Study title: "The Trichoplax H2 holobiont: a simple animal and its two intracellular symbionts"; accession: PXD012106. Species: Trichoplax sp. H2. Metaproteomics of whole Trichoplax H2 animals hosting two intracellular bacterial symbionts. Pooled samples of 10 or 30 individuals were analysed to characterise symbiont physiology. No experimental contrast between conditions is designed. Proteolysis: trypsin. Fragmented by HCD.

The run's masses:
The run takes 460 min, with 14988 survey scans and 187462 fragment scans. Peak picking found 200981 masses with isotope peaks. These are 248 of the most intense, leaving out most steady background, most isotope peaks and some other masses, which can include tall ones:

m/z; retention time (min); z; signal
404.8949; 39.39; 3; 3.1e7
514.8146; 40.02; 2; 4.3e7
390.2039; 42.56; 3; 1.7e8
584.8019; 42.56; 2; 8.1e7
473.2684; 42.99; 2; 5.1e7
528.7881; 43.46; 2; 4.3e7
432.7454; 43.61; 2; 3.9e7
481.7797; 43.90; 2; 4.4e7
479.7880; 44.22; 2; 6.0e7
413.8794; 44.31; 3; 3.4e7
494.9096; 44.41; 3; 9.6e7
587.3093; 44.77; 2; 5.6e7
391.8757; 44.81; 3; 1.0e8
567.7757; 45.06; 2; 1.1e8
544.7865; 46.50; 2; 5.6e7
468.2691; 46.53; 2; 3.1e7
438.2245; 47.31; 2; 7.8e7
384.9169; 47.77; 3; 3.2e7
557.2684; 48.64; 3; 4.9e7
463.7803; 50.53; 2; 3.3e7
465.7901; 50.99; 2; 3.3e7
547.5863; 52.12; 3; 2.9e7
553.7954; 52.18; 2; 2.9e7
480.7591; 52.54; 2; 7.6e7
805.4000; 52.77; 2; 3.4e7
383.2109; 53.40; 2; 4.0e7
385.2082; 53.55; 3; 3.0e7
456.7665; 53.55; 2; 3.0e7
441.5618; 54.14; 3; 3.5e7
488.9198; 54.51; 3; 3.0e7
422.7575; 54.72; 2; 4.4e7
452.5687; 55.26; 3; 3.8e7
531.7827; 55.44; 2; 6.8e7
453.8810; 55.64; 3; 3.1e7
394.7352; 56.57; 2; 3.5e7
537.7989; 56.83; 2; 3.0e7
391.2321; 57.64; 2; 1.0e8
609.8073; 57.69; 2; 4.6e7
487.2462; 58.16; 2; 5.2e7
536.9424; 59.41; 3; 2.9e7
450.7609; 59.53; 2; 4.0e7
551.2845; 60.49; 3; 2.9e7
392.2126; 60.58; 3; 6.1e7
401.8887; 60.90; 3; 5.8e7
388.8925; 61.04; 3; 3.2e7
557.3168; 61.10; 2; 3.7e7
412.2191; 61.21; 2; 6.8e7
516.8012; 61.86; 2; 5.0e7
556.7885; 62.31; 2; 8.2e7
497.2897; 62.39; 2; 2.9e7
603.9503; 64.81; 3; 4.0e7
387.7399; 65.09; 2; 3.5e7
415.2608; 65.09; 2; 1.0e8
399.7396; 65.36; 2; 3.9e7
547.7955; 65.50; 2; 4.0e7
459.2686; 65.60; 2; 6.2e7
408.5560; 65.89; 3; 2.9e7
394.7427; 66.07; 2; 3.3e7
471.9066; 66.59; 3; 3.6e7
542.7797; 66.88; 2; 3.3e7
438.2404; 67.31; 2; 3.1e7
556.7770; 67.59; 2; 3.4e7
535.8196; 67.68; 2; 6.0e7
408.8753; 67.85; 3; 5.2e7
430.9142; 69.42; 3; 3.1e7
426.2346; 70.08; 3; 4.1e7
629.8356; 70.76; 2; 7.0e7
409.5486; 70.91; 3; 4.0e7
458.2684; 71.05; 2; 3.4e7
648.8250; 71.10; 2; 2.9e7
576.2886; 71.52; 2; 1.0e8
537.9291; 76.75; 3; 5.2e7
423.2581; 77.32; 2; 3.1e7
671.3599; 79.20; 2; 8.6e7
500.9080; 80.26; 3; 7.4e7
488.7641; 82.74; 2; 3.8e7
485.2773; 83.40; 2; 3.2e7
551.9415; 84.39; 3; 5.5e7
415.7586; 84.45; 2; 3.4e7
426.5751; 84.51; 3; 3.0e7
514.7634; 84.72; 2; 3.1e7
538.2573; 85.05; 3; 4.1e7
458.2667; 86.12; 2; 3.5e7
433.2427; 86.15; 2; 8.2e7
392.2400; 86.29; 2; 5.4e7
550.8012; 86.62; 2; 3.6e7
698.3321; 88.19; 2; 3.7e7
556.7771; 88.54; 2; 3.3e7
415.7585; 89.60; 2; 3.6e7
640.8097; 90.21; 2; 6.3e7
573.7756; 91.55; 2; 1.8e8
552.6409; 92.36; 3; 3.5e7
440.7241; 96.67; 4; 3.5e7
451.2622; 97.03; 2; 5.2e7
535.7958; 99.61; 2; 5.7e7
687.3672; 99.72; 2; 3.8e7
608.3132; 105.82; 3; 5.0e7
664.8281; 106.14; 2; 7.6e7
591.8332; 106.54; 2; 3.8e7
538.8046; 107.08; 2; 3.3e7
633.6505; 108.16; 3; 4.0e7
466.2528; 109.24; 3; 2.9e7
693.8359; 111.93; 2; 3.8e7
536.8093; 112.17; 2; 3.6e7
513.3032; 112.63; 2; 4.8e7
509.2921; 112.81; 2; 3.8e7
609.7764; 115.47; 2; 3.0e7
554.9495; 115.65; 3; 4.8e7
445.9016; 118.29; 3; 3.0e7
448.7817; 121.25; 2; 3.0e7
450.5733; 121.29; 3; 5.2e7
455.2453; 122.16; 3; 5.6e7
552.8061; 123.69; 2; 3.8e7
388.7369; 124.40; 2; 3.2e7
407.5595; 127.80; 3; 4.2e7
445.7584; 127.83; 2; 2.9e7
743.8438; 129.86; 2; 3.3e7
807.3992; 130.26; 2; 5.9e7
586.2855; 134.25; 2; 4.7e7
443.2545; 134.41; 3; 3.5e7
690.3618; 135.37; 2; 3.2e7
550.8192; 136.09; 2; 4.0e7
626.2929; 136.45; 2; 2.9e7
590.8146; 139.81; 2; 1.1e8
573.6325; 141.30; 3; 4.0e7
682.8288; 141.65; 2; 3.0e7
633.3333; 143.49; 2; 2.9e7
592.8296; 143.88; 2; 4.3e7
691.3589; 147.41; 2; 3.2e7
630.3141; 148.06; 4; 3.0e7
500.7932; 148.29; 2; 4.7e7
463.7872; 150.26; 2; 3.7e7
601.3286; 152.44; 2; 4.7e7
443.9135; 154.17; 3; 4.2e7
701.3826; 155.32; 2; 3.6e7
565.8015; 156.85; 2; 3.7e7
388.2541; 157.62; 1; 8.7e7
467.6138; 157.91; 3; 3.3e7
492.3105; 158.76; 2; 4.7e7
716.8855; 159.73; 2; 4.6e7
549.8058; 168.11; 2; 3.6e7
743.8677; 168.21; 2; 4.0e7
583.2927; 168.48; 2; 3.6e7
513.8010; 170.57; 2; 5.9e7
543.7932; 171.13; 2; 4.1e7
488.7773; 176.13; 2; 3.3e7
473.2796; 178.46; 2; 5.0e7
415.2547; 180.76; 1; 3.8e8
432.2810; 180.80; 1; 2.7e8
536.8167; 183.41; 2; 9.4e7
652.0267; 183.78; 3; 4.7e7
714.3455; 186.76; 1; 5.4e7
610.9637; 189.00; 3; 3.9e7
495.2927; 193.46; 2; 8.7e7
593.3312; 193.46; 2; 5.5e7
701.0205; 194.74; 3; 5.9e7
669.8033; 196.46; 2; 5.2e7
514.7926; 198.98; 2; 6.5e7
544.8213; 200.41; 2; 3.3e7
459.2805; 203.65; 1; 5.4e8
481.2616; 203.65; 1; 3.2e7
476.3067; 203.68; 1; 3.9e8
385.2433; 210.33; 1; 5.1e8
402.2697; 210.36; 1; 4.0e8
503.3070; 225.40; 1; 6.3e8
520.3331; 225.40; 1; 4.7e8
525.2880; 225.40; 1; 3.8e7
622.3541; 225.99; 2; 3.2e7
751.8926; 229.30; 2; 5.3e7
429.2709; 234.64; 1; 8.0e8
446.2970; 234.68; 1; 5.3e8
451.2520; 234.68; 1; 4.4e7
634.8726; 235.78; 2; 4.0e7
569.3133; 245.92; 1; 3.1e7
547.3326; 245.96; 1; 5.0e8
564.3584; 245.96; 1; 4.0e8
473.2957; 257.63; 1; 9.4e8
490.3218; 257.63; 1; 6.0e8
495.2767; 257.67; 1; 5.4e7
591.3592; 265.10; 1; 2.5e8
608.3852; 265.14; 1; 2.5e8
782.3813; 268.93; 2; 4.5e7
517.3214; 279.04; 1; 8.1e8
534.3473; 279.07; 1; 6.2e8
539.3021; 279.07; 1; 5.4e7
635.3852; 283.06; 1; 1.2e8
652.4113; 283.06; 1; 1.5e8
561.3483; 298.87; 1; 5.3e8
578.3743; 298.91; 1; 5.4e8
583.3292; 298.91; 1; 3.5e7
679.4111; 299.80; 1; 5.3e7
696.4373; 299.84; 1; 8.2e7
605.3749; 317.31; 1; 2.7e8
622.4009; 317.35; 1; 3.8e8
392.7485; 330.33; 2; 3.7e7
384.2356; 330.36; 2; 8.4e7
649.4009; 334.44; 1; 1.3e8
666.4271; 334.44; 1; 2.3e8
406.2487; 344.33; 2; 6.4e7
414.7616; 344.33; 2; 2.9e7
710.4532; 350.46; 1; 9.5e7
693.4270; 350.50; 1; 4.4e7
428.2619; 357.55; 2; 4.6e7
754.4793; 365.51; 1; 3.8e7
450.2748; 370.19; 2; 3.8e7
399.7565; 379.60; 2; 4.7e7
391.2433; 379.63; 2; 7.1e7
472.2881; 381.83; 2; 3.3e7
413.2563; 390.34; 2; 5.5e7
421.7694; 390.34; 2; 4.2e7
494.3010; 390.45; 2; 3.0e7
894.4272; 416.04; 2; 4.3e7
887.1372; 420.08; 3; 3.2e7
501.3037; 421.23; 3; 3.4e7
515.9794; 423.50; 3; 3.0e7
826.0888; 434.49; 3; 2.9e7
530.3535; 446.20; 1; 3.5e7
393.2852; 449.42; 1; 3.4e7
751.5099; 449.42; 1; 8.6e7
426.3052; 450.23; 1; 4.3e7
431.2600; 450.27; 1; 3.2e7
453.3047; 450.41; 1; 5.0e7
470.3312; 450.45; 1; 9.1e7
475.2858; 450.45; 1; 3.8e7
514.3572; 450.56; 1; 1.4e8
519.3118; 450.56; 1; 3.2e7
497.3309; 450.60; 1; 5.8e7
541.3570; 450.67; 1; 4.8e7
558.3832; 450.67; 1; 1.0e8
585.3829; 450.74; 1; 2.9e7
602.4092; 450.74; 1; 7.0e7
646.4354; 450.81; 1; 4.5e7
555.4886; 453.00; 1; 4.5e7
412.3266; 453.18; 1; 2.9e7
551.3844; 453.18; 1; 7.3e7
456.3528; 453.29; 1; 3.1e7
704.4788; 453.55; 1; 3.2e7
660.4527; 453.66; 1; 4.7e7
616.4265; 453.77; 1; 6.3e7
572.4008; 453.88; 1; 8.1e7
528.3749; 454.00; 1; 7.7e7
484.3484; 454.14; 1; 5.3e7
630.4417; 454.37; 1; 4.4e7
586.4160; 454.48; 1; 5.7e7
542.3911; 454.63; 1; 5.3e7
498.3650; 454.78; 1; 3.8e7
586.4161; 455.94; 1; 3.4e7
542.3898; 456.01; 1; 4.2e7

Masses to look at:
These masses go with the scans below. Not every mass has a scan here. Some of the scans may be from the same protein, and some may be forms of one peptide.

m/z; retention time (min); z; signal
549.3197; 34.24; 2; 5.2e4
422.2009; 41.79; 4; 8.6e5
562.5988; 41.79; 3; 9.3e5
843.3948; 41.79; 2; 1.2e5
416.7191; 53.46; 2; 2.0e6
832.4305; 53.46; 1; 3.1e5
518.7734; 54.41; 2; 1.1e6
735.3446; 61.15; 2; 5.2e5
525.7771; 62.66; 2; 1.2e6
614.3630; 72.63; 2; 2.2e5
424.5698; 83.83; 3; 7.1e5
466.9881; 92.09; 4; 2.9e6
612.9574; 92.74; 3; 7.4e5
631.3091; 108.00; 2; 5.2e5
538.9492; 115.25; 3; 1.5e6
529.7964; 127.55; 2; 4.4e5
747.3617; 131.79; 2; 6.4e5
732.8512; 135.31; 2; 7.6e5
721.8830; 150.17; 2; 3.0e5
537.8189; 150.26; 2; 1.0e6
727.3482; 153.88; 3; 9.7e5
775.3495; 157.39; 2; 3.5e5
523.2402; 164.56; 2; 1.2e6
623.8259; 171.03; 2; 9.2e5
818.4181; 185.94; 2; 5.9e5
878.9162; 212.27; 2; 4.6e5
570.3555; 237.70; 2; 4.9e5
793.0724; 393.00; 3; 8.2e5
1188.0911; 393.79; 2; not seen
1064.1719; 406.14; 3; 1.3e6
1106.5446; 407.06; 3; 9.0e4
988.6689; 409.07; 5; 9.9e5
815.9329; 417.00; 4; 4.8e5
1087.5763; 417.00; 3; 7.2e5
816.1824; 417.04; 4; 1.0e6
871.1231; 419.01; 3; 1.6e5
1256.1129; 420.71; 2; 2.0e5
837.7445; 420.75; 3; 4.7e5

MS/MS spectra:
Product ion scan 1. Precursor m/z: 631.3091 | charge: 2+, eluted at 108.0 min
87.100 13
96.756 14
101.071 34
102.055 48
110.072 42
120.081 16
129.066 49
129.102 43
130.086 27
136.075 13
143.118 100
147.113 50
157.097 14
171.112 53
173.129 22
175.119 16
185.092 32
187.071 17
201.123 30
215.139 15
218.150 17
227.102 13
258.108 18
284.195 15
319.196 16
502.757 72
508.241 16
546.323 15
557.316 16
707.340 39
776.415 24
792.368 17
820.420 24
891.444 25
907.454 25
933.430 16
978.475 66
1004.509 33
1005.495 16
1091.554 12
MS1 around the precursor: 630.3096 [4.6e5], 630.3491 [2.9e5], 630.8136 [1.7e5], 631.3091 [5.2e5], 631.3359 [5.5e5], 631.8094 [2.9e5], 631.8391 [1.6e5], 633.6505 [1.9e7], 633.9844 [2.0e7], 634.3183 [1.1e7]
Top hit: AGEPSIAQMTEK - confident, 99%
From: Alkaline phosphatase (TRIADDRAFT_54135, B3RR75, Trichoplax adhaerens)
What each peak is:
147.113 y1
508.241 y4
707.340 y6
820.420 y7
907.454 y8
1004.509 y9
502.757 y9^2+
129.066 b2
258.108 b3
129.102 y1-18
130.086 y1-17
101.071 a2
102.055 imm(E)
Likely interfering peptide: GIISDTEVQTAK (2+, m/z 631.34): b2 171.112, y2 218.150, b3 284.195, y3 319.196, y5 546.323, y7 776.415, y8 891.444, y9 978.475, y10 1091.554

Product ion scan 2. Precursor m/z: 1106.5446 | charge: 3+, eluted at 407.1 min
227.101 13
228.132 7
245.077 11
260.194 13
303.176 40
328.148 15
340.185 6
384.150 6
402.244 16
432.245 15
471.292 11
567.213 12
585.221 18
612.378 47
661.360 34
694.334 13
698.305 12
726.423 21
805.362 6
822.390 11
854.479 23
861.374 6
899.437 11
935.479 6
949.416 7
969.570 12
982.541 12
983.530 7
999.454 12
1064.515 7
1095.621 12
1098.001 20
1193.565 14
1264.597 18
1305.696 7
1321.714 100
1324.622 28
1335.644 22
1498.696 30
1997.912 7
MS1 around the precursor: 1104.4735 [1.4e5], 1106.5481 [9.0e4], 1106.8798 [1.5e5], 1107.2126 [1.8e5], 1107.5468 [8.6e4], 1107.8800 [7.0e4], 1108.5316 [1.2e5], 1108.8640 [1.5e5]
Top hit: KMDLDNSGSLSVDEFMNLPELQQNPLVQR - probable, 90%
From: EF-hand domain-containing protein (TRIADDRAFT_49810, B3RJK3, Trichoplax adhaerens)
What each peak is:
303.176 y2
402.244 y3
612.378 y5
726.423 y6
854.479 y7
982.541 y8
1095.621 y9
1321.714 y11
661.360 y11^2+
861.374 b8
227.101 internal PE
228.132 internal NL
245.077 internal DE
340.185 internal LPE

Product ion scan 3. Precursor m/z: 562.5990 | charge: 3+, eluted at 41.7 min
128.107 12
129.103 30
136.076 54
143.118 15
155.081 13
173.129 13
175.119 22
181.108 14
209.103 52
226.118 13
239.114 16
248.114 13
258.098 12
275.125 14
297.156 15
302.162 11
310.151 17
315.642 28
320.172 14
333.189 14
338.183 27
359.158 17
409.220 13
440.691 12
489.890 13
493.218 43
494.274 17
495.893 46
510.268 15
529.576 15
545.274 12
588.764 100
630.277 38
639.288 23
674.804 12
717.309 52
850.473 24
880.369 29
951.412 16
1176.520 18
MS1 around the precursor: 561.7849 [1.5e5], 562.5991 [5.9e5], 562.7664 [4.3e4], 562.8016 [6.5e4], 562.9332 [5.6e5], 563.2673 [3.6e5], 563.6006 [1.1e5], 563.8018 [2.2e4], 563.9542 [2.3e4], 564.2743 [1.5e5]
Top hit: VTHATPGAAYSHC(cam)ASR - confident, 99%
From: Alkaline phosphatase (TRIADDRAFT_54135, B3RR75, Trichoplax adhaerens)
What each peak is:
175.119 y1
333.189 y3
493.218 y4
630.277 y5
315.642 y5^2+
717.309 y6
359.158 y6^2+
880.369 y7
440.691 y7^2+
951.412 y8
1176.520 y11
588.764 y11^2+
639.288 y12^2+
674.804 y13^2+
495.893 y14^3+
529.576 y15^3+
338.183 b3
409.220 b4
510.268 b5
320.172 b3-18
173.129 a2
155.081 internal PG
181.108 internal HA-28
209.103 internal HA
226.118 internal PGA
239.114 internal TH
297.156 internal PGAA
310.151 internal THA
136.076 imm(Y)

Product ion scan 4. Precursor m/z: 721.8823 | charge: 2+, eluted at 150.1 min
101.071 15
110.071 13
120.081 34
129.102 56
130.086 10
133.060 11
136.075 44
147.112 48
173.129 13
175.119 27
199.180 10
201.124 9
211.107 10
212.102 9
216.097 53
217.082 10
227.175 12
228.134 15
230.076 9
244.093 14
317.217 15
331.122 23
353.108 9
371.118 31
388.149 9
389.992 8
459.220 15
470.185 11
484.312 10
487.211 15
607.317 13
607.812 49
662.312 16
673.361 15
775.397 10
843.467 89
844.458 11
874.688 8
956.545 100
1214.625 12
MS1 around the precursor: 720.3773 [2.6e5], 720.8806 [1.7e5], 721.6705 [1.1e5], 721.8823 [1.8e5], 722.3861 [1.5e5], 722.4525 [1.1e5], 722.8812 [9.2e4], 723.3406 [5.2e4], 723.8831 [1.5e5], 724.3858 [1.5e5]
Top hit: TNDGVLGLNQNGIK - confident, 99%
From: Alkaline phosphatase (TRIADDRAFT_54135, B3RR75, Trichoplax adhaerens)
What each peak is:
147.112 y1
317.217 y3
673.361 y6
843.467 y8
956.545 y9
216.097 b2
331.122 b3
388.149 b4
487.211 b5
129.102 y1-18
130.086 y1-17
371.118 b4-17
470.185 b5-17
459.220 a5
228.134 internal LN
230.076 internal ND
101.071 imm(Q)

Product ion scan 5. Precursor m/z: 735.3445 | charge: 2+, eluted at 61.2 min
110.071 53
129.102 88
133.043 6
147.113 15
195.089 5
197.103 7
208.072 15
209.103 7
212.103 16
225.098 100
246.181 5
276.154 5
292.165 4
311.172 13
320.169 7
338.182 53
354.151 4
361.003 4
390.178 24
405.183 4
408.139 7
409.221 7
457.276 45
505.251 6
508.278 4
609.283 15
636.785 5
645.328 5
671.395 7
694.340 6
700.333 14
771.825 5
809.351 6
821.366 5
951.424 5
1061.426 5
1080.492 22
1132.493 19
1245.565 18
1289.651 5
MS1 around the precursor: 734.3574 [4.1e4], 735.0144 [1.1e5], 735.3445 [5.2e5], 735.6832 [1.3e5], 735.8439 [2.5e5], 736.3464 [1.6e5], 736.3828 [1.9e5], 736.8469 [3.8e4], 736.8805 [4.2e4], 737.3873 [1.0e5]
Top hit: not identified

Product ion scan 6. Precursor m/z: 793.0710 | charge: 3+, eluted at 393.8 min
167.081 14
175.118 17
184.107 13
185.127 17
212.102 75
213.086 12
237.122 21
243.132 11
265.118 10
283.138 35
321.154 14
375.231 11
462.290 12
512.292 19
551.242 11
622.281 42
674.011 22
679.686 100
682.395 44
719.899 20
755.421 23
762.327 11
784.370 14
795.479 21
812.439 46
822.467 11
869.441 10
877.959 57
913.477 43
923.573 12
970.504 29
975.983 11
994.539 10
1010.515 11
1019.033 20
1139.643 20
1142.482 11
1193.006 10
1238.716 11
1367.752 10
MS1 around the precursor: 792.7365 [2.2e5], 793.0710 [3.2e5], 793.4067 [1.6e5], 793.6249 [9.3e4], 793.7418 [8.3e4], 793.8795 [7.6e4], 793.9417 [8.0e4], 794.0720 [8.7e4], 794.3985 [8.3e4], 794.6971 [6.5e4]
Top hit: TYSVDFQVPDSAATATAFLSGVK with an M+2 precursor - unlikely, 25% / EQGEAHTQNDQGLRAIRTPVR with an M+1 precursor - unlikely, 25%
Another sequence also explains some of the peaks.
From: Alkaline phosphatase (TRIADDRAFT_54135, B3RR75, Trichoplax adhaerens), if the peptide is right
What each peak is (best match):
822.467 y8
994.539 y10
265.118 b2
237.122 a2

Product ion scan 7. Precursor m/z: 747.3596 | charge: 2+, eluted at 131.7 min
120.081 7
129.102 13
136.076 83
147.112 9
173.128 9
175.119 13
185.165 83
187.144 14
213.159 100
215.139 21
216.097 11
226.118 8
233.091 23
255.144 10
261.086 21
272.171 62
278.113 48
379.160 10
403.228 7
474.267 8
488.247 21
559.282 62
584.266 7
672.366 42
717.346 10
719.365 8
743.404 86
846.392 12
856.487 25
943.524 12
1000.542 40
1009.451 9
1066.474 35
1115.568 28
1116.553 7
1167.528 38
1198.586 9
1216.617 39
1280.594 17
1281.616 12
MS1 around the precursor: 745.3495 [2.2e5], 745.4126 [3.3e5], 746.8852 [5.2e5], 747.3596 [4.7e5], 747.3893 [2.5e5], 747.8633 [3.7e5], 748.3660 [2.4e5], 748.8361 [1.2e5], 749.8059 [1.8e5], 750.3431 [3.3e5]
Top hit: YNTDGSIAIASEPR - probable, 90%
From: Succinyl-CoA:3-ketoacid-coenzyme A transferase (TRIADDRAFT_64132, B3S3N3, Trichoplax adhaerens)
What each peak is:
175.119 y1
272.171 y2
488.247 y4
559.282 y5
672.366 y6
743.404 y7
856.487 y8
943.524 y9
1000.542 y10
1115.568 y11
1216.617 y12
278.113 b2
379.160 b3
255.144 y2-17
261.086 b2-17
216.097 internal NT
136.076 imm(Y)
Likely interfering peptide: IVITGYENEANAAK (2+, m/z 746.89): y1 147.112, b2 213.159, y4 403.228, y5 474.267, y8 846.392, y9 1009.451, y10 1066.474, y11 1167.528

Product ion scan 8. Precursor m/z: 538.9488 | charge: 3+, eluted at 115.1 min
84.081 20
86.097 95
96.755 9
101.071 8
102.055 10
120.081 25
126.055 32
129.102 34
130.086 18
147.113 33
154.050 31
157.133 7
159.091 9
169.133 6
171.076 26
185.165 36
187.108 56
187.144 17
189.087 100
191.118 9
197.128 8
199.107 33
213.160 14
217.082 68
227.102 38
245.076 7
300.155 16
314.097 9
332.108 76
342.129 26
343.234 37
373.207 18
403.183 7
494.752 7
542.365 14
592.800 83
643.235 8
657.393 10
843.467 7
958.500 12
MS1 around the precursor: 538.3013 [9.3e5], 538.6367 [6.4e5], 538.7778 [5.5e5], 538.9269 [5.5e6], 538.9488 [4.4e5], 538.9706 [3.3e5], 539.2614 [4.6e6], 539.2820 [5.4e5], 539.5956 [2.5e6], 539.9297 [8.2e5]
Top hit: TITRDDDVVNIPEK - possible, 60%
From: Succinyl-CoA:3-ketoacid-coenzyme A transferase (TRIADDRAFT_64132, B3S3N3, Trichoplax adhaerens), if the peptide is right
What each peak is:
147.113 y1
373.207 y3
187.108 y3^2+
129.102 y1-18
130.086 y1-17
197.128 b2-18
187.144 a2
84.081 imm(K-17)
86.097 imm(L/I)
102.055 imm(E)
Likely interfering peptide: SEDVPEDWDAKPVK (3+, m/z 538.93): b2 217.082, b3 332.108, y3 343.234, y5 542.365, y6 657.393, y7 843.467, y8 958.500

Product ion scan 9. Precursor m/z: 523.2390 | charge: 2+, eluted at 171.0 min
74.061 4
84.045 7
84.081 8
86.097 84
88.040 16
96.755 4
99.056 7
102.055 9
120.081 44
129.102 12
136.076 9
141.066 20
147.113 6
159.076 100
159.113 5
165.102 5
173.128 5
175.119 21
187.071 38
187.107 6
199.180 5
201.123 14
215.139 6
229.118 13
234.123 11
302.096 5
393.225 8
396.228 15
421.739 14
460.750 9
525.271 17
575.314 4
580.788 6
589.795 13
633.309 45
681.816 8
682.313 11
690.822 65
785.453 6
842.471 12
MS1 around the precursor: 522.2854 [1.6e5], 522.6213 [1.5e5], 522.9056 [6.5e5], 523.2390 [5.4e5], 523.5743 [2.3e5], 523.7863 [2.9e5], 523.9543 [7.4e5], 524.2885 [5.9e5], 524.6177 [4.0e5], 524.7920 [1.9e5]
Top hit: ISFDEFC(cam)K - probable, 85%
From: EF-hand domain-containing protein (TRIADDRAFT_49810, B3RJK3, Trichoplax adhaerens)
What each peak is:
147.113 y1
201.123 b2
129.102 y1-18
173.128 a2
84.045 imm(E-18)
84.081 imm(K-17)
86.097 imm(L/I)
88.040 imm(D)
102.055 imm(E)
120.081 imm(F)

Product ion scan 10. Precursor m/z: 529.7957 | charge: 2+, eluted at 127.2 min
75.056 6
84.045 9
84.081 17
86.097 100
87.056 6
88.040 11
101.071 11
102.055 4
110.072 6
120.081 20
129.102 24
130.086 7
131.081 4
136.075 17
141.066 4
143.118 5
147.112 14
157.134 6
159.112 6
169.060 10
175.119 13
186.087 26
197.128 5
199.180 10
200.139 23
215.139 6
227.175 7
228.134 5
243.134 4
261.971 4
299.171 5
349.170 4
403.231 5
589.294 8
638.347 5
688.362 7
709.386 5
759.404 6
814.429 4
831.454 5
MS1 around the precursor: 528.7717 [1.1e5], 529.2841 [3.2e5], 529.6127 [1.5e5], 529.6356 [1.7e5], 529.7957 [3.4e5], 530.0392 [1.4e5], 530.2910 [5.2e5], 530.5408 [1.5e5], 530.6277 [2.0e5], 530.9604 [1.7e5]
Top hit: NIQQLISDK - probable, 90%
From: Epidermal growth factor receptor substrate 15-like 1 (TRIADDRAFT_58856, B3S3V2, Trichoplax adhaerens)
What each peak is:
147.112 y1
349.170 y3
831.454 y7
228.134 b2
129.102 y1-18
130.086 y1-17
814.429 y7-17
87.056 a1
200.139 a2
84.045 imm(Q-17)
84.081 imm(K-17)
86.097 imm(L/I)
88.040 imm(D)
101.071 imm(Q)

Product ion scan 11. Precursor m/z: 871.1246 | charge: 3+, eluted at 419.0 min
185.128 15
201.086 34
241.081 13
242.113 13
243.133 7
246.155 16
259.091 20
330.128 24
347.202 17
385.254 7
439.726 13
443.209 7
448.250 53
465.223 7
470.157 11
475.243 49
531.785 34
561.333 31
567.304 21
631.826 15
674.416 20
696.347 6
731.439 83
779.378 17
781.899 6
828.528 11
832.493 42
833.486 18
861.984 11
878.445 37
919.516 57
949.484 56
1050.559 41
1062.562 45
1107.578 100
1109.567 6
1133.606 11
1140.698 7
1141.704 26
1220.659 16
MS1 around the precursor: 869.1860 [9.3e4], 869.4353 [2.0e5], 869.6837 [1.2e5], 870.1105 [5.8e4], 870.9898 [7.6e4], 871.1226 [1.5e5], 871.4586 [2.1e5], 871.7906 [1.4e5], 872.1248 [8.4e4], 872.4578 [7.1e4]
Top hit: NNHVNSLVAIAEELGMSTGIITTAR - confident, 99%
From: Alkaline phosphatase (TRIADDRAFT_54135, B3RR75, Trichoplax adhaerens)
What each peak is:
246.155 y2
347.202 y3
448.250 y4
561.333 y5
674.416 y6
731.439 y7
832.493 y8
919.516 y9
1050.559 y10
1107.578 y11
1220.659 y12
465.223 b4
779.378 b7
878.445 b8
439.726 b8^2+
949.484 b9
475.243 b9^2+
1062.562 b10
531.785 b10^2+
1133.606 b11
567.304 b11^2+
631.826 b12^2+
696.347 b13^2+
185.128 internal AI
201.086 internal AE
241.081 internal EE-18
243.133 internal EL
259.091 internal EE
330.128 internal AEE
443.209 internal IAEE

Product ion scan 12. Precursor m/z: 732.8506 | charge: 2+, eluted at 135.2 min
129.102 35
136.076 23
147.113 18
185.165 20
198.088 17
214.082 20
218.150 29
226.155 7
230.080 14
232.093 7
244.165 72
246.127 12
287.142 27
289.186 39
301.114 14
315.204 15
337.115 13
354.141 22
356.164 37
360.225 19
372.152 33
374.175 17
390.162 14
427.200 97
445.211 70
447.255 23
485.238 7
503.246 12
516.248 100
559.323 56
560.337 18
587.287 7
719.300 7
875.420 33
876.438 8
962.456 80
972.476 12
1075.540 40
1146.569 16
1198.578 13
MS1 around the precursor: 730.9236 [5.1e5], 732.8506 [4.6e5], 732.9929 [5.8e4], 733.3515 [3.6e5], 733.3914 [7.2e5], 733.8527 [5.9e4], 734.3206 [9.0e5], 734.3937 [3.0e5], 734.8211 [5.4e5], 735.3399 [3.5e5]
Top hit: SSGSALSSNDPFAPK - confident, 99%
From: Epidermal growth factor receptor substrate 15-like 1 (TRIADDRAFT_58856, B3S3V2, Trichoplax adhaerens)
What each peak is:
147.113 y1
244.165 y2
315.204 y3
559.323 y5
875.420 y8
962.456 y9
1075.540 y10
1146.569 y11
232.093 b3
390.162 b5
503.246 b6
129.102 y1-18
226.155 y2-18
214.082 b3-18
301.114 b4-18
372.152 b5-18
485.238 b6-18

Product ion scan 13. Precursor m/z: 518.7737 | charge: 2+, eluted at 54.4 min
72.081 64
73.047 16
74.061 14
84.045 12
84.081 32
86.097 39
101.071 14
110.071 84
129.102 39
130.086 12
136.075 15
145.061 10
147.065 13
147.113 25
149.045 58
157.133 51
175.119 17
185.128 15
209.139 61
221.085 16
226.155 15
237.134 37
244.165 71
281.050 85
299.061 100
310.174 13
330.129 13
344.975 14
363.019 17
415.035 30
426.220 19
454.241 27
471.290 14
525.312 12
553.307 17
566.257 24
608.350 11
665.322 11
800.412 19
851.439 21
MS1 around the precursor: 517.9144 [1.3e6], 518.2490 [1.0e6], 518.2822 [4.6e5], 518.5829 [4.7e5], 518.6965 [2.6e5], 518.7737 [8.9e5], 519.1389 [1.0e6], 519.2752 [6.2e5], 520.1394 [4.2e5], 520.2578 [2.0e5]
Top hit: HVDVDVQPK - confident, 99%
From: Uncharacterized protein (TRIADDRAFT_57624, B3RZZ1, Trichoplax adhaerens)
What each peak is:
147.113 y1
244.165 y2
471.290 y4
800.412 y7
237.134 b2
566.257 b5
665.322 b6
129.102 y1-18
130.086 y1-17
226.155 y2-18
209.139 a2
330.129 internal DVD
72.081 imm(V)
84.045 imm(Q-17)
84.081 imm(K-17)
101.071 imm(Q)
110.071 imm(H)

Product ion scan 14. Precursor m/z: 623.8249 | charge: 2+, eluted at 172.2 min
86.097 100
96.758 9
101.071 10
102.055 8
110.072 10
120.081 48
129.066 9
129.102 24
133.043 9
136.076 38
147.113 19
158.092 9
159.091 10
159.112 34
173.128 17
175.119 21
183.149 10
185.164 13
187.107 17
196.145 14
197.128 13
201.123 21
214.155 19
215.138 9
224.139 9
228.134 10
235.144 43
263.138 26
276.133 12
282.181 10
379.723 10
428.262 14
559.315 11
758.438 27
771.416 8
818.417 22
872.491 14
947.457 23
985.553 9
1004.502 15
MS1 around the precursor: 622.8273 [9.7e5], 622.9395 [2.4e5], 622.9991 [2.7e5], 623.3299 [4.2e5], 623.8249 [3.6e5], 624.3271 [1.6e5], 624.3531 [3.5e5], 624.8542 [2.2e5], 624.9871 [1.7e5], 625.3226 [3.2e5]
Top hit: LSVEC(cam)VELAAR - confident, 99%
From: Epidermal growth factor receptor substrate 15-like 1 (TRIADDRAFT_58856, B3S3V2, Trichoplax adhaerens)
What each peak is:
175.119 y1
559.315 y5
818.417 y7
947.457 y8
201.123 b2
158.092 y1-17
282.181 b3-18
173.128 a2
86.097 imm(L/I)
102.055 imm(E)
133.043 imm(C(cam))

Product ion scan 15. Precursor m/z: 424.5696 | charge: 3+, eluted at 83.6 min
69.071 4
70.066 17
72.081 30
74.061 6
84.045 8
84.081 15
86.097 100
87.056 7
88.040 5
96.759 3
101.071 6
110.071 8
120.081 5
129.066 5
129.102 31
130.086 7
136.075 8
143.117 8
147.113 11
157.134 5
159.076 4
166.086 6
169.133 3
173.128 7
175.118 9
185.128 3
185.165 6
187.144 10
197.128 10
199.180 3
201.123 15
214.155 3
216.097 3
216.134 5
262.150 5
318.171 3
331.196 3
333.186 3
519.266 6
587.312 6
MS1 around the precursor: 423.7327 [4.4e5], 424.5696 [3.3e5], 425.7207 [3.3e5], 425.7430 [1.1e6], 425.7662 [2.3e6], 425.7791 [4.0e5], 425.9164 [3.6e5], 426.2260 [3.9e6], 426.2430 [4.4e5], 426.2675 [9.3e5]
Top hit: none found

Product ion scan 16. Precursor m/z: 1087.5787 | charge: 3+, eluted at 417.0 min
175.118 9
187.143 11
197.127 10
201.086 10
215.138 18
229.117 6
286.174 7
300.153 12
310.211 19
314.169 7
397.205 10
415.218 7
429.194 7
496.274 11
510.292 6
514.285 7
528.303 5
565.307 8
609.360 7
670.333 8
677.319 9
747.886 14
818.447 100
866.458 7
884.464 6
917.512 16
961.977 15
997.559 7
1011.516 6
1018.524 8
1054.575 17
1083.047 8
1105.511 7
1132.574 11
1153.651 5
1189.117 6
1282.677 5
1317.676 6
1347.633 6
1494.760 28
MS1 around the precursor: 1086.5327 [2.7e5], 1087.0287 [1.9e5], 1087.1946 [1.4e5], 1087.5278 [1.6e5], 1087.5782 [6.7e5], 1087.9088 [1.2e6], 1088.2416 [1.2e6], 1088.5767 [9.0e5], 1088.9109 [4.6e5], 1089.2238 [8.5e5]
Top hit: ITIAEVEQLVEIGELEPDEVHVPGVYVQR - probable, 90%
From: Succinyl-CoA:3-ketoacid-coenzyme A transferase (TRIADDRAFT_64132, B3S3N3, Trichoplax adhaerens)
What each peak is:
175.118 y1
565.307 y4
818.447 y7
917.512 y8
1054.575 y9
1153.651 y10
1282.677 y11
1494.760 y13
747.886 y13^2+
961.977 y17^2+
1018.524 y18^2+
1083.047 y19^2+
1132.574 y20^2+
1189.117 y21^2+
1317.676 y23^2+
215.138 b2
528.303 b5
884.464 b8
997.559 b9
197.127 b2-18
310.211 b3-18
510.292 b5-18
609.360 b6-18
866.458 b8-18
187.143 a2
201.086 internal AE
229.117 internal EV
286.174 internal TIA
300.153 internal AEV
314.169 internal IAE
415.218 internal TIAE
429.194 internal AEVE
677.319 internal PDEVHV

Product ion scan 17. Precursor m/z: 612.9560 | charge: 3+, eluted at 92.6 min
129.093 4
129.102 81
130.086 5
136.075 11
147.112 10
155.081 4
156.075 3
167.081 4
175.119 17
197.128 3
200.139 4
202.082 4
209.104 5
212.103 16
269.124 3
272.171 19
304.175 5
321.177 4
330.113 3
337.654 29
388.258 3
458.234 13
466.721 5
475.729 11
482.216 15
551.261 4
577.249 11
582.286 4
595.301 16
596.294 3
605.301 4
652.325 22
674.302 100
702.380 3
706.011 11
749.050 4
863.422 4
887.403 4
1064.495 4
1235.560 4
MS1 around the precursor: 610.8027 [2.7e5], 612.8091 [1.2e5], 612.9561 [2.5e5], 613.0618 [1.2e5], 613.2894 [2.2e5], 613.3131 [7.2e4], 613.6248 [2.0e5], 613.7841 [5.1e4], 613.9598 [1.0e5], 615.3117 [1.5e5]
Top hit: HALC(cam)LGPNSNVPNC(cam)QR - confident, 99%
From: Alkaline phosphatase (TRIADDRAFT_54135, B3RR75, Trichoplax adhaerens)
What each peak is:
175.119 y1
577.249 y4
674.302 y5
337.654 y5^2+
887.403 y7
209.104 b2
482.216 b4
595.301 b5
652.325 b6
863.422 b8
475.729 b9^2+
1064.495 b10
582.286 b11^2+
304.175 b3-18
466.721 b9-18^2+
155.081 internal GP
197.128 internal VP
202.082 internal NS
212.103 internal PN
269.124 internal GPN

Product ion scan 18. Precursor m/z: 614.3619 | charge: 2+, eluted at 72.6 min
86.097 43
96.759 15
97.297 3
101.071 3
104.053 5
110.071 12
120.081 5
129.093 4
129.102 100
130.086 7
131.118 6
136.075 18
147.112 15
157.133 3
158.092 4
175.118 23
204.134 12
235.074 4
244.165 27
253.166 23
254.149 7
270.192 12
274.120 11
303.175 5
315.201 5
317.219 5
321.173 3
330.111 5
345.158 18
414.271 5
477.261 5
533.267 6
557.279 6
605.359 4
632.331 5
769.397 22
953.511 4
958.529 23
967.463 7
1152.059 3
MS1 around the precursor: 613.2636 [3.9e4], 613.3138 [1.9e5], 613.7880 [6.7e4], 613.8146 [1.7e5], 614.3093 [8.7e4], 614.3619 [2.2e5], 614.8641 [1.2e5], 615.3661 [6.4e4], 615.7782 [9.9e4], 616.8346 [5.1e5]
Top hit: unassigned

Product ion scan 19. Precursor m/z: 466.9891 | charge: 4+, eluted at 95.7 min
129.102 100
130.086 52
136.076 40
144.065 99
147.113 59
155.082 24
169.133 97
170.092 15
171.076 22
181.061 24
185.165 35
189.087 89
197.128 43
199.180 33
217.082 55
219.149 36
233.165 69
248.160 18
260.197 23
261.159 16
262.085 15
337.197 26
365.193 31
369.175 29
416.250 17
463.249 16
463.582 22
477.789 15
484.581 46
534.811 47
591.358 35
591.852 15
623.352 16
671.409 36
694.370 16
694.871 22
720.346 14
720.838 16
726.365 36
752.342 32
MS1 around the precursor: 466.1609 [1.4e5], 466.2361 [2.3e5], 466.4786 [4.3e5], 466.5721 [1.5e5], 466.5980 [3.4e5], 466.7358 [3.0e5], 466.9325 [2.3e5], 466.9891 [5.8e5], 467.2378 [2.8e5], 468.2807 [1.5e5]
Top hit: unassigned

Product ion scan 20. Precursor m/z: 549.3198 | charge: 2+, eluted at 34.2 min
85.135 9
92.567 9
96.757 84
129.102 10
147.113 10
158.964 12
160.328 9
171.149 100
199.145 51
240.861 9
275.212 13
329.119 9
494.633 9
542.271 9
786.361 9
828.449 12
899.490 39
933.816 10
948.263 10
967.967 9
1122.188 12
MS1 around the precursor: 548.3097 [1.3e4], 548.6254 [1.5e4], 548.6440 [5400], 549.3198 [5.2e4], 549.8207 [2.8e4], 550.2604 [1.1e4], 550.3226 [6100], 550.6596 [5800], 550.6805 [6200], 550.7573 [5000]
Top hit: VVASTDIHKK - probable, 90%
From: EF-hand domain-containing protein (TRIADDRAFT_49810, B3RJK3, Trichoplax adhaerens)
What each peak is:
147.113 y1
275.212 y2
828.449 y7
899.490 y8
199.145 b2
129.102 y1-18
171.149 a2

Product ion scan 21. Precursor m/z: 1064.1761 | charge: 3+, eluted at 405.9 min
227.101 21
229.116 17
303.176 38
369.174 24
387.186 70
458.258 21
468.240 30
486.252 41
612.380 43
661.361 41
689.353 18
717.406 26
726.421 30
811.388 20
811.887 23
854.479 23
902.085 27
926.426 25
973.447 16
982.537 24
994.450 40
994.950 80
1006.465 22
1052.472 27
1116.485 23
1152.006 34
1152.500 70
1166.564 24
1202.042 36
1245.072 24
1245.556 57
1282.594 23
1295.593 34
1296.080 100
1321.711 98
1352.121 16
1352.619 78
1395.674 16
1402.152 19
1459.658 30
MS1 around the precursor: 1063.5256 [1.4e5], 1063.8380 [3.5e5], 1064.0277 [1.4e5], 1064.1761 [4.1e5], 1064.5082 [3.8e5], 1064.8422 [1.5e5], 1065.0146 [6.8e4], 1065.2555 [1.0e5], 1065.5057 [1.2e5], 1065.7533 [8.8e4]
Top hit: MDLDNSGSLSVDEFMNLPELQQNPLVQR with an M+1 precursor - possible, 45% / MDLDN(deam)SGSLSVDEFMNLPELQQNPLVQR - unlikely, 10% / MDLDNSGSLSVDEFMN(deam)LPELQQNPLVQR - unlikely, 5%
Either deamidation, or the instrument picked a heavier isotope.
From: EF-hand domain-containing protein (TRIADDRAFT_49810, B3RJK3, Trichoplax adhaerens), if the peptide is right
What each peak is (best match):
303.176 y2
612.380 y5
726.421 y6
854.479 y7
982.537 y8
1321.711 y11
661.361 y11^2+
468.240 internal PELQ

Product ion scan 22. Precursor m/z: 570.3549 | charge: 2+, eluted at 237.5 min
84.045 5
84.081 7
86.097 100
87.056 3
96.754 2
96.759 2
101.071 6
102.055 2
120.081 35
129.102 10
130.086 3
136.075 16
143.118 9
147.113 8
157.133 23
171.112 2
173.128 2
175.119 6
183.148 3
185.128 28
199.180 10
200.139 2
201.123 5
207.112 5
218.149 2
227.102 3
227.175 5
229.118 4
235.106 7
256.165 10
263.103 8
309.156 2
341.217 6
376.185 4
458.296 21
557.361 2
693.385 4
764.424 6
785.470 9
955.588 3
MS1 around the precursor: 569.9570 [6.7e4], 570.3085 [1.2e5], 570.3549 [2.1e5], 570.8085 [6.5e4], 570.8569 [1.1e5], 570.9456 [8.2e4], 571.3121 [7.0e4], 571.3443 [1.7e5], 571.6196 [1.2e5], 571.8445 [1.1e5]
Top hit: IAAVDLVPTLK - confident, 99%
From: Epidermal growth factor receptor substrate 15-like 1 (TRIADDRAFT_58856, B3S3V2, Trichoplax adhaerens)
What each peak is:
147.113 y1
458.296 y4
557.361 y5
785.470 y7
955.588 y9
185.128 b2
256.165 b3
129.102 y1-18
130.086 y1-17
157.133 a2
143.118 internal AV-28
171.112 internal AV
201.123 internal DL-28
229.118 internal DL
84.081 imm(K-17)
86.097 imm(L/I)

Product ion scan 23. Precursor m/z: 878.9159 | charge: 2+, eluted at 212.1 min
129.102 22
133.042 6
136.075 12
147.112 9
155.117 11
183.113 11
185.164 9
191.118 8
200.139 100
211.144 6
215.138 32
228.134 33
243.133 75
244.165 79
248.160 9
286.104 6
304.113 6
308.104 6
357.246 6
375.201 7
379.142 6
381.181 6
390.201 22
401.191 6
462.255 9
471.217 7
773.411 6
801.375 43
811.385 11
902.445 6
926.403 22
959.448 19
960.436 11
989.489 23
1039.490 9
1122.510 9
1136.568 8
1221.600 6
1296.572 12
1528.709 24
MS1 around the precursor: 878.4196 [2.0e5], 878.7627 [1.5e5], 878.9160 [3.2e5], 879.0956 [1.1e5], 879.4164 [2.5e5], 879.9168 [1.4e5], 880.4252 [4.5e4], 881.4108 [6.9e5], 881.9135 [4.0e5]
Top hit: LEFAC(cam)FSESSQNIPK - confident, 99%
From: Uncharacterized protein (TRIADDRAFT_57624, B3RZZ1, Trichoplax adhaerens)
What each peak is:
147.112 y1
244.165 y2
357.246 y3
773.411 y7
902.445 y8
989.489 y9
1136.568 y10
1296.572 y11
243.133 b2
390.201 b3
129.102 y1-18
215.138 a2
286.104 internal SES-18
304.113 internal SES
379.142 internal FAC(cam)
133.042 imm(C(cam))

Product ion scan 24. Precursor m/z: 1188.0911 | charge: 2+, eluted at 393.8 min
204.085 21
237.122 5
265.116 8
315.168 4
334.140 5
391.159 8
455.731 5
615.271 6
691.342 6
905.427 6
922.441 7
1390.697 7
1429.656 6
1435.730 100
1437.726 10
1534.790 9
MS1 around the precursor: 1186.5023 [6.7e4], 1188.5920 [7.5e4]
Top hit: TYSVDFQVPDSAATATAFLSGVK - possible, 60%
From: Alkaline phosphatase (TRIADDRAFT_54135, B3RR75, Trichoplax adhaerens), if the peptide is right
What each peak is:
1435.730 y15
1534.790 y16
265.116 b2
334.140 b3-18
922.441 b8-18
237.122 a2
315.168 internal AATA
391.159 internal DFQ

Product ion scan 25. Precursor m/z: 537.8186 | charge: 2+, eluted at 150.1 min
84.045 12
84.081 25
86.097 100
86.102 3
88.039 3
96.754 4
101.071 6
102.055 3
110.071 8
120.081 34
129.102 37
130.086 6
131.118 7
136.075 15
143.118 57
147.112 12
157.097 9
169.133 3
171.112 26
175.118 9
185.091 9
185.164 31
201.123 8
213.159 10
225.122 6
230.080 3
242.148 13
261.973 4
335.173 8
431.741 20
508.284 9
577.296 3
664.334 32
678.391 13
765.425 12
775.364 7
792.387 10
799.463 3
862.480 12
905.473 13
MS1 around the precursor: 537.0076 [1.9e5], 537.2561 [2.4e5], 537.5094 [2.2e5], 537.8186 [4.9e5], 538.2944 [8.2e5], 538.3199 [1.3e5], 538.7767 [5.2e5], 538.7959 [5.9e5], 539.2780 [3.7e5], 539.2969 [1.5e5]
Top hit: LVPSGIVYAR - confident, 99%
From: a variant or close relative of Uncharacterized protein (TRIADDRAFT_57624, B3RZZ1, Trichoplax adhaerens)
What each peak is:
175.118 y1
508.284 y4
678.391 y6
765.425 y7
862.480 y8
431.741 y8^2+
213.159 b2
185.164 a2
86.097 imm(L/I)
136.075 imm(Y)
Likely interfering peptide: AVLQSLEGMK (2+, m/z 538.29): y1 147.112, b2 171.112, y3 335.173, y5 577.296, y6 664.334, y7 792.387, y8 905.473

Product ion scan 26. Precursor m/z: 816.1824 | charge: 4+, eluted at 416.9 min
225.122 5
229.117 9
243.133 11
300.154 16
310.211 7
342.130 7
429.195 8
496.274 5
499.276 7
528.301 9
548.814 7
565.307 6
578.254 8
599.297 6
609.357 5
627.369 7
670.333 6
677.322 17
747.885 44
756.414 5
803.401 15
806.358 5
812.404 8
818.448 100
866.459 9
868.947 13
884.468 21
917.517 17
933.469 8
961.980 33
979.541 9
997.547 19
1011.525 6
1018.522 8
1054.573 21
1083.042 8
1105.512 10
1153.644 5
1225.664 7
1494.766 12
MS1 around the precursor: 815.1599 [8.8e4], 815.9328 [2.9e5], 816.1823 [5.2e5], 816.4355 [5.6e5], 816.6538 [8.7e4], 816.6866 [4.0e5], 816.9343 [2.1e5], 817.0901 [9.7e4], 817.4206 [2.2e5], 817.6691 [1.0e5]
Top hit: ITIAEVEQLVEIGELEPDEVHVPGVYVQR with an M+1 precursor - confident, 99%
From: Succinyl-CoA:3-ketoacid-coenzyme A transferase (TRIADDRAFT_64132, B3S3N3, Trichoplax adhaerens)
What each peak is:
565.307 y4
818.448 y7
917.517 y8
1054.573 y9
1153.644 y10
1494.766 y13
747.885 y13^2+
812.404 y14^2+
868.947 y15^2+
933.469 y16^2+
961.980 y17^2+
1018.522 y18^2+
1083.042 y19^2+
528.301 b5
627.369 b6
756.414 b7
884.468 b8
997.547 b9
1225.664 b11
803.401 y14-18^2+
310.211 b3-18
609.357 b6-18
866.459 b8-18
979.541 b9-18
225.122 internal EI-18
229.117 internal EV
243.133 internal EI
300.154 internal AEV
342.130 internal EPD
429.195 internal AEVE
578.254 internal PDEVH
677.322 internal PDEVHV

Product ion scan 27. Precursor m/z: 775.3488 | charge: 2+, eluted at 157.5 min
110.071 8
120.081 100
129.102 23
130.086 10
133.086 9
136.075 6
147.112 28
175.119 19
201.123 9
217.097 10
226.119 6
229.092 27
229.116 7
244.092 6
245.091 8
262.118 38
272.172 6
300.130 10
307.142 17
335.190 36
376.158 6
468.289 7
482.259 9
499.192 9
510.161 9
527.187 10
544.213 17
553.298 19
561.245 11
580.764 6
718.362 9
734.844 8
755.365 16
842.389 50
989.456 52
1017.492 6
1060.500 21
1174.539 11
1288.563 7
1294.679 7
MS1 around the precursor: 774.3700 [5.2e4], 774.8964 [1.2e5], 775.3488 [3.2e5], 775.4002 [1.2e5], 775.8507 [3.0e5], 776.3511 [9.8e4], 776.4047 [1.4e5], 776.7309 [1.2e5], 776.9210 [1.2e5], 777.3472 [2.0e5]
Top hit: FNNNAFSSDAFSTK - confident, 99%
From: Epidermal growth factor receptor substrate 15-like 1 (TRIADDRAFT_58856, B3S3V2, Trichoplax adhaerens)
What each peak is:
147.112 y1
335.190 y3
482.259 y4
553.298 y5
755.365 y7
842.389 y8
989.456 y9
1060.500 y10
1174.539 y11
1288.563 y12
262.118 b2
376.158 b3
561.245 b5
129.102 y1-18
130.086 y1-17
245.091 b2-17
544.213 b5-17
229.092 internal NN
300.130 internal NNA
120.081 imm(F)

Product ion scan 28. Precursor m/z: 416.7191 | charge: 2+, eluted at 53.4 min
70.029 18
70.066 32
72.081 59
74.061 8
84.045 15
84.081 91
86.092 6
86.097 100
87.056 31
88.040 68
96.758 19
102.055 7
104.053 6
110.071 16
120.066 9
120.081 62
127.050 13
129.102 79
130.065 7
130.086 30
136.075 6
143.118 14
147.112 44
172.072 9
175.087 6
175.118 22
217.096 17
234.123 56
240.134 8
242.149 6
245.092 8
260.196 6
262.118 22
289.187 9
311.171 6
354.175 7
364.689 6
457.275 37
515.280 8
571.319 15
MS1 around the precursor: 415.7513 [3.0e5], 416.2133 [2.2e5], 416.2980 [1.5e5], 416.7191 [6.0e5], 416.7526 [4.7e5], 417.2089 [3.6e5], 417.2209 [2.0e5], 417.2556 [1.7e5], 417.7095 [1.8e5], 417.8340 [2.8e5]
Top hit: NFNPAAAK - confident, 98%
From: Succinyl-CoA:3-ketoacid-coenzyme A transferase (TRIADDRAFT_64132, B3S3N3, Trichoplax adhaerens)
What each peak is:
147.112 y1
289.187 y3
457.275 y5
571.319 y6
262.118 b2
129.102 y1-18
130.086 y1-17
245.092 b2-17
87.056 a1
234.123 a2
240.134 internal PAA
311.171 internal PAAA
354.175 internal NPAA
70.066 imm(P)
84.081 imm(K-17)
120.081 imm(F)

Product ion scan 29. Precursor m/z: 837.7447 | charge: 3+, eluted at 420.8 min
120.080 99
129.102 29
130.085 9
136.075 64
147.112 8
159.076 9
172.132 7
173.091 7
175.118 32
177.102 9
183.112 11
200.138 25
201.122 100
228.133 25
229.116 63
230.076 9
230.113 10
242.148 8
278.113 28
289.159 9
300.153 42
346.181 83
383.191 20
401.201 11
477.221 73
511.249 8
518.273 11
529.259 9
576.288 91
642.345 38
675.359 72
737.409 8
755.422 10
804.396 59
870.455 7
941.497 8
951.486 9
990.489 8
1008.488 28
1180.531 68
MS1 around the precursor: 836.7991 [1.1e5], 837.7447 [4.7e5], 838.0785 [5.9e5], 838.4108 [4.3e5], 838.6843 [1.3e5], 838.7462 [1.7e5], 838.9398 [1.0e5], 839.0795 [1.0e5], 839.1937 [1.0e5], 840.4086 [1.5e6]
Top hit: DIATQLLDAYNIGDGFEVVMGGGR - confident, 99%
From: Alkaline phosphatase (TRIADDRAFT_54135, B3RR75, Trichoplax adhaerens)
What each peak is:
175.118 y1
289.159 y3
346.181 y4
477.221 y5
576.288 y6
675.359 y7
804.396 y8
1008.488 y10
1180.531 y12
229.116 b2
300.153 b3
401.201 b4
529.259 b5
642.345 b6
755.422 b7
870.455 b8
941.497 b9
990.489 y10-18
383.191 b4-18
511.249 b5-18
737.409 b7-18
201.122 a2
173.091 internal AT
200.138 internal NI-28
228.133 internal NI
230.076 internal GDG
230.113 internal TQ
242.148 internal QL
278.113 internal YN
120.080 imm(F)
136.075 imm(Y)

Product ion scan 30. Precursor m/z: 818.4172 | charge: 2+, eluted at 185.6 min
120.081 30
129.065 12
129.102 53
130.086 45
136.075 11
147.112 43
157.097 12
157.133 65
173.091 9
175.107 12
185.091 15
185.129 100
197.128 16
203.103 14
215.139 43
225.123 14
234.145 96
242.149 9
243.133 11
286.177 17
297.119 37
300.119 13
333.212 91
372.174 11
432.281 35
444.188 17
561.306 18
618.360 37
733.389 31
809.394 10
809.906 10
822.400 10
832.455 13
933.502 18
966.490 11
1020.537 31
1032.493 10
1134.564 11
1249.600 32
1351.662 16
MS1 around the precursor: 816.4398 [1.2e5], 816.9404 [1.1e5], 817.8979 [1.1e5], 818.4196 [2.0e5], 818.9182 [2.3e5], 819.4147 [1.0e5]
Top hit: IATTDNSTVDWVVSK - confident, 99%
From: Epidermal growth factor receptor substrate 15-like 1 (TRIADDRAFT_58856, B3S3V2, Trichoplax adhaerens)
What each peak is:
147.112 y1
234.145 y2
333.212 y3
432.281 y4
618.360 y5
733.389 y6
832.455 y7
933.502 y8
1020.537 y9
1134.564 y10
1249.600 y11
185.129 b2
286.177 b3
129.102 y1-18
130.086 y1-17
157.133 a2
809.906 prec-17^2+
173.091 internal AT
175.107 internal TT-28
185.091 internal TT-18
203.103 internal TT

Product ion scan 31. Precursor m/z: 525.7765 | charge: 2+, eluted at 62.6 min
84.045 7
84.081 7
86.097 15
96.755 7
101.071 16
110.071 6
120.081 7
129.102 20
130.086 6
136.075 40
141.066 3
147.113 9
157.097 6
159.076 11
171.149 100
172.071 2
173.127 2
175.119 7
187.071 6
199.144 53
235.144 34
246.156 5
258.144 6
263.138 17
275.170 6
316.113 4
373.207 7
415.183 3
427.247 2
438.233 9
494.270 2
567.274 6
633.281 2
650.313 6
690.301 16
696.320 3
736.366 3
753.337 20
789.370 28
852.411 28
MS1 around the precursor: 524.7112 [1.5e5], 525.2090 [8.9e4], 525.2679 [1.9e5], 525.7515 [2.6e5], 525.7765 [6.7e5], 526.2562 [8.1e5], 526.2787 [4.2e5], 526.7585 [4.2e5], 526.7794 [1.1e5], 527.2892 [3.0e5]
Top hit: VVVGEEYQK - confident, 99%
From: Succinyl-CoA:3-ketoacid-coenzyme A transferase (TRIADDRAFT_64132, B3S3N3, Trichoplax adhaerens)
What each peak is:
147.113 y1
275.170 y2
438.233 y3
567.274 y4
696.320 y5
753.337 y6
852.411 y7
199.144 b2
129.102 y1-18
130.086 y1-17
258.144 y2-17
171.149 a2
157.097 internal VG
159.076 internal GE-28
187.071 internal GE
316.113 internal GEE
415.183 internal VGEE
84.045 imm(E-18)
84.081 imm(K-17)
101.071 imm(Q)
136.075 imm(Y)

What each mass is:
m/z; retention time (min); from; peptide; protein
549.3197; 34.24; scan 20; VVASTDIHKK; EF-hand domain-containing protein (B3RJK3)
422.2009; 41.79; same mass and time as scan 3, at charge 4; VTHATPGAAYSHC(cam)ASR; Alkaline phosphatase (B3RR75)
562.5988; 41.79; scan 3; VTHATPGAAYSHC(cam)ASR; Alkaline phosphatase (B3RR75)
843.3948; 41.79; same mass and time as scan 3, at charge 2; VTHATPGAAYSHC(cam)ASR; Alkaline phosphatase (B3RR75)
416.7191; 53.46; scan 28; NFNPAAAK; Succinyl-CoA:3-ketoacid-coenzyme A transferase (B3S3N3)
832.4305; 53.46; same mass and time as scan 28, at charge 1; NFNPAAAK; Succinyl-CoA:3-ketoacid-coenzyme A transferase (B3S3N3)
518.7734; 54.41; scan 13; HVDVDVQPK; Uncharacterized protein (B3RZZ1)
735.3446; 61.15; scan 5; no label; -
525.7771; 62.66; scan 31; VVVGEEYQK; Succinyl-CoA:3-ketoacid-coenzyme A transferase (B3S3N3)
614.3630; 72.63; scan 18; no label; -
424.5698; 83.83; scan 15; no label; -
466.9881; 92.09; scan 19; no label; -
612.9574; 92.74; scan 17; HALC(cam)LGPNSNVPNC(cam)QR; Alkaline phosphatase (B3RR75)
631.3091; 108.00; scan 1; AGEPSIAQMTEK; Alkaline phosphatase (B3RR75)
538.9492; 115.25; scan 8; TITRDDDVVNIPEK (uncertain); Succinyl-CoA:3-ketoacid-coenzyme A transferase (B3S3N3), if the peptide is right
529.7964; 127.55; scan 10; NIQQLISDK; Epidermal growth factor receptor substrate 15-like 1 (B3S3V2)
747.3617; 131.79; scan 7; YNTDGSIAIASEPR; Succinyl-CoA:3-ketoacid-coenzyme A transferase (B3S3N3)
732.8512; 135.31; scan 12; SSGSALSSNDPFAPK; Epidermal growth factor receptor substrate 15-like 1 (B3S3V2)
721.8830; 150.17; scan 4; TNDGVLGLNQNGIK; Alkaline phosphatase (B3RR75)
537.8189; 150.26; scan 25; LVPSGIVYAR; a variant or close relative of Uncharacterized protein (B3RZZ1)
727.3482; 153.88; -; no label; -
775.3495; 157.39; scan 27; FNNNAFSSDAFSTK; Epidermal growth factor receptor substrate 15-like 1 (B3S3V2)
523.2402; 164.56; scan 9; ISFDEFC(cam)K; EF-hand domain-containing protein (B3RJK3)
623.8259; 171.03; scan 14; LSVEC(cam)VELAAR; Epidermal growth factor receptor substrate 15-like 1 (B3S3V2)
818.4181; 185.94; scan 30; IATTDNSTVDWVVSK; Epidermal growth factor receptor substrate 15-like 1 (B3S3V2)
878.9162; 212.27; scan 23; LEFAC(cam)FSESSQNIPK; Uncharacterized protein (B3RZZ1)
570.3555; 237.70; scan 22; IAAVDLVPTLK; Epidermal growth factor receptor substrate 15-like 1 (B3S3V2)
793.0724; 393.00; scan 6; TYSVDFQVPDSAATATAFLSGVK with an M+2 precursor (only a guess); Alkaline phosphatase (B3RR75), if the peptide is right
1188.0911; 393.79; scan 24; TYSVDFQVPDSAATATAFLSGVK (uncertain); Alkaline phosphatase (B3RR75), if the peptide is right
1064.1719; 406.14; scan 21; MDLDNSGSLSVDEFMNLPELQQNPLVQR with an M+1 precursor (only a guess); EF-hand domain-containing protein (B3RJK3), if the peptide is right
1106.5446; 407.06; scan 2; KMDLDNSGSLSVDEFMNLPELQQNPLVQR; EF-hand domain-containing protein (B3RJK3)
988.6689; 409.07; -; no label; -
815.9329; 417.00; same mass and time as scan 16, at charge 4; ITIAEVEQLVEIGELEPDEVHVPGVYVQR; Succinyl-CoA:3-ketoacid-coenzyme A transferase (B3S3N3)
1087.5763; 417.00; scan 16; ITIAEVEQLVEIGELEPDEVHVPGVYVQR; Succinyl-CoA:3-ketoacid-coenzyme A transferase (B3S3N3)
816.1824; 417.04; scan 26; ITIAEVEQLVEIGELEPDEVHVPGVYVQR with an M+1 precursor; Succinyl-CoA:3-ketoacid-coenzyme A transferase (B3S3N3)
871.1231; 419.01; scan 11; NNHVNSLVAIAEELGMSTGIITTAR; Alkaline phosphatase (B3RR75)
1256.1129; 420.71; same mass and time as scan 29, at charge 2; DIATQLLDAYNIGDGFEVVMGGGR; Alkaline phosphatase (B3RR75)
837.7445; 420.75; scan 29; DIATQLLDAYNIGDGFEVVMGGGR; Alkaline phosphatase (B3RR75)

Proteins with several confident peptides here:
- Scans 1, 3, 4, 11, 17 and 29: 6 peptides of Alkaline phosphatase (TRIADDRAFT_54135, B3RR75, Trichoplax adhaerens). These scans cover residues 122-135, 143-183, 200-223, 301-312 and 483-498 of its 527 residues. Scans 6 and 24 may belong here too.
- Scans 2, 9 and 20: 3 peptides of EF-hand domain-containing protein (TRIADDRAFT_49810, B3RJK3, Trichoplax adhaerens). These scans cover residues 19-47 and 138-155 of its 160 residues. Scan 21 may belong here too.
- Scans 7, 16, 26, 28 and 31: 4 peptides of Succinyl-CoA:3-ketoacid-coenzyme A transferase (TRIADDRAFT_64132, B3S3N3, Trichoplax adhaerens). These scans cover residues 122-135, 177-184 and 188-225 of its 461 residues. Scan 8 may belong here too.
- Scans 10, 12, 14, 22, 27 and 30: 6 peptides of Epidermal growth factor receptor substrate 15-like 1 (TRIADDRAFT_58856, B3S3V2, Trichoplax adhaerens). These scans cover residues 21-31, 198-212, 328-336, 367-377, 550-563 and 799-813 of its 894 residues.
- Scans 13, 23 and 25: 3 peptides of Uncharacterized protein (TRIADDRAFT_57624, B3RZZ1, Trichoplax adhaerens) or of its close relatives.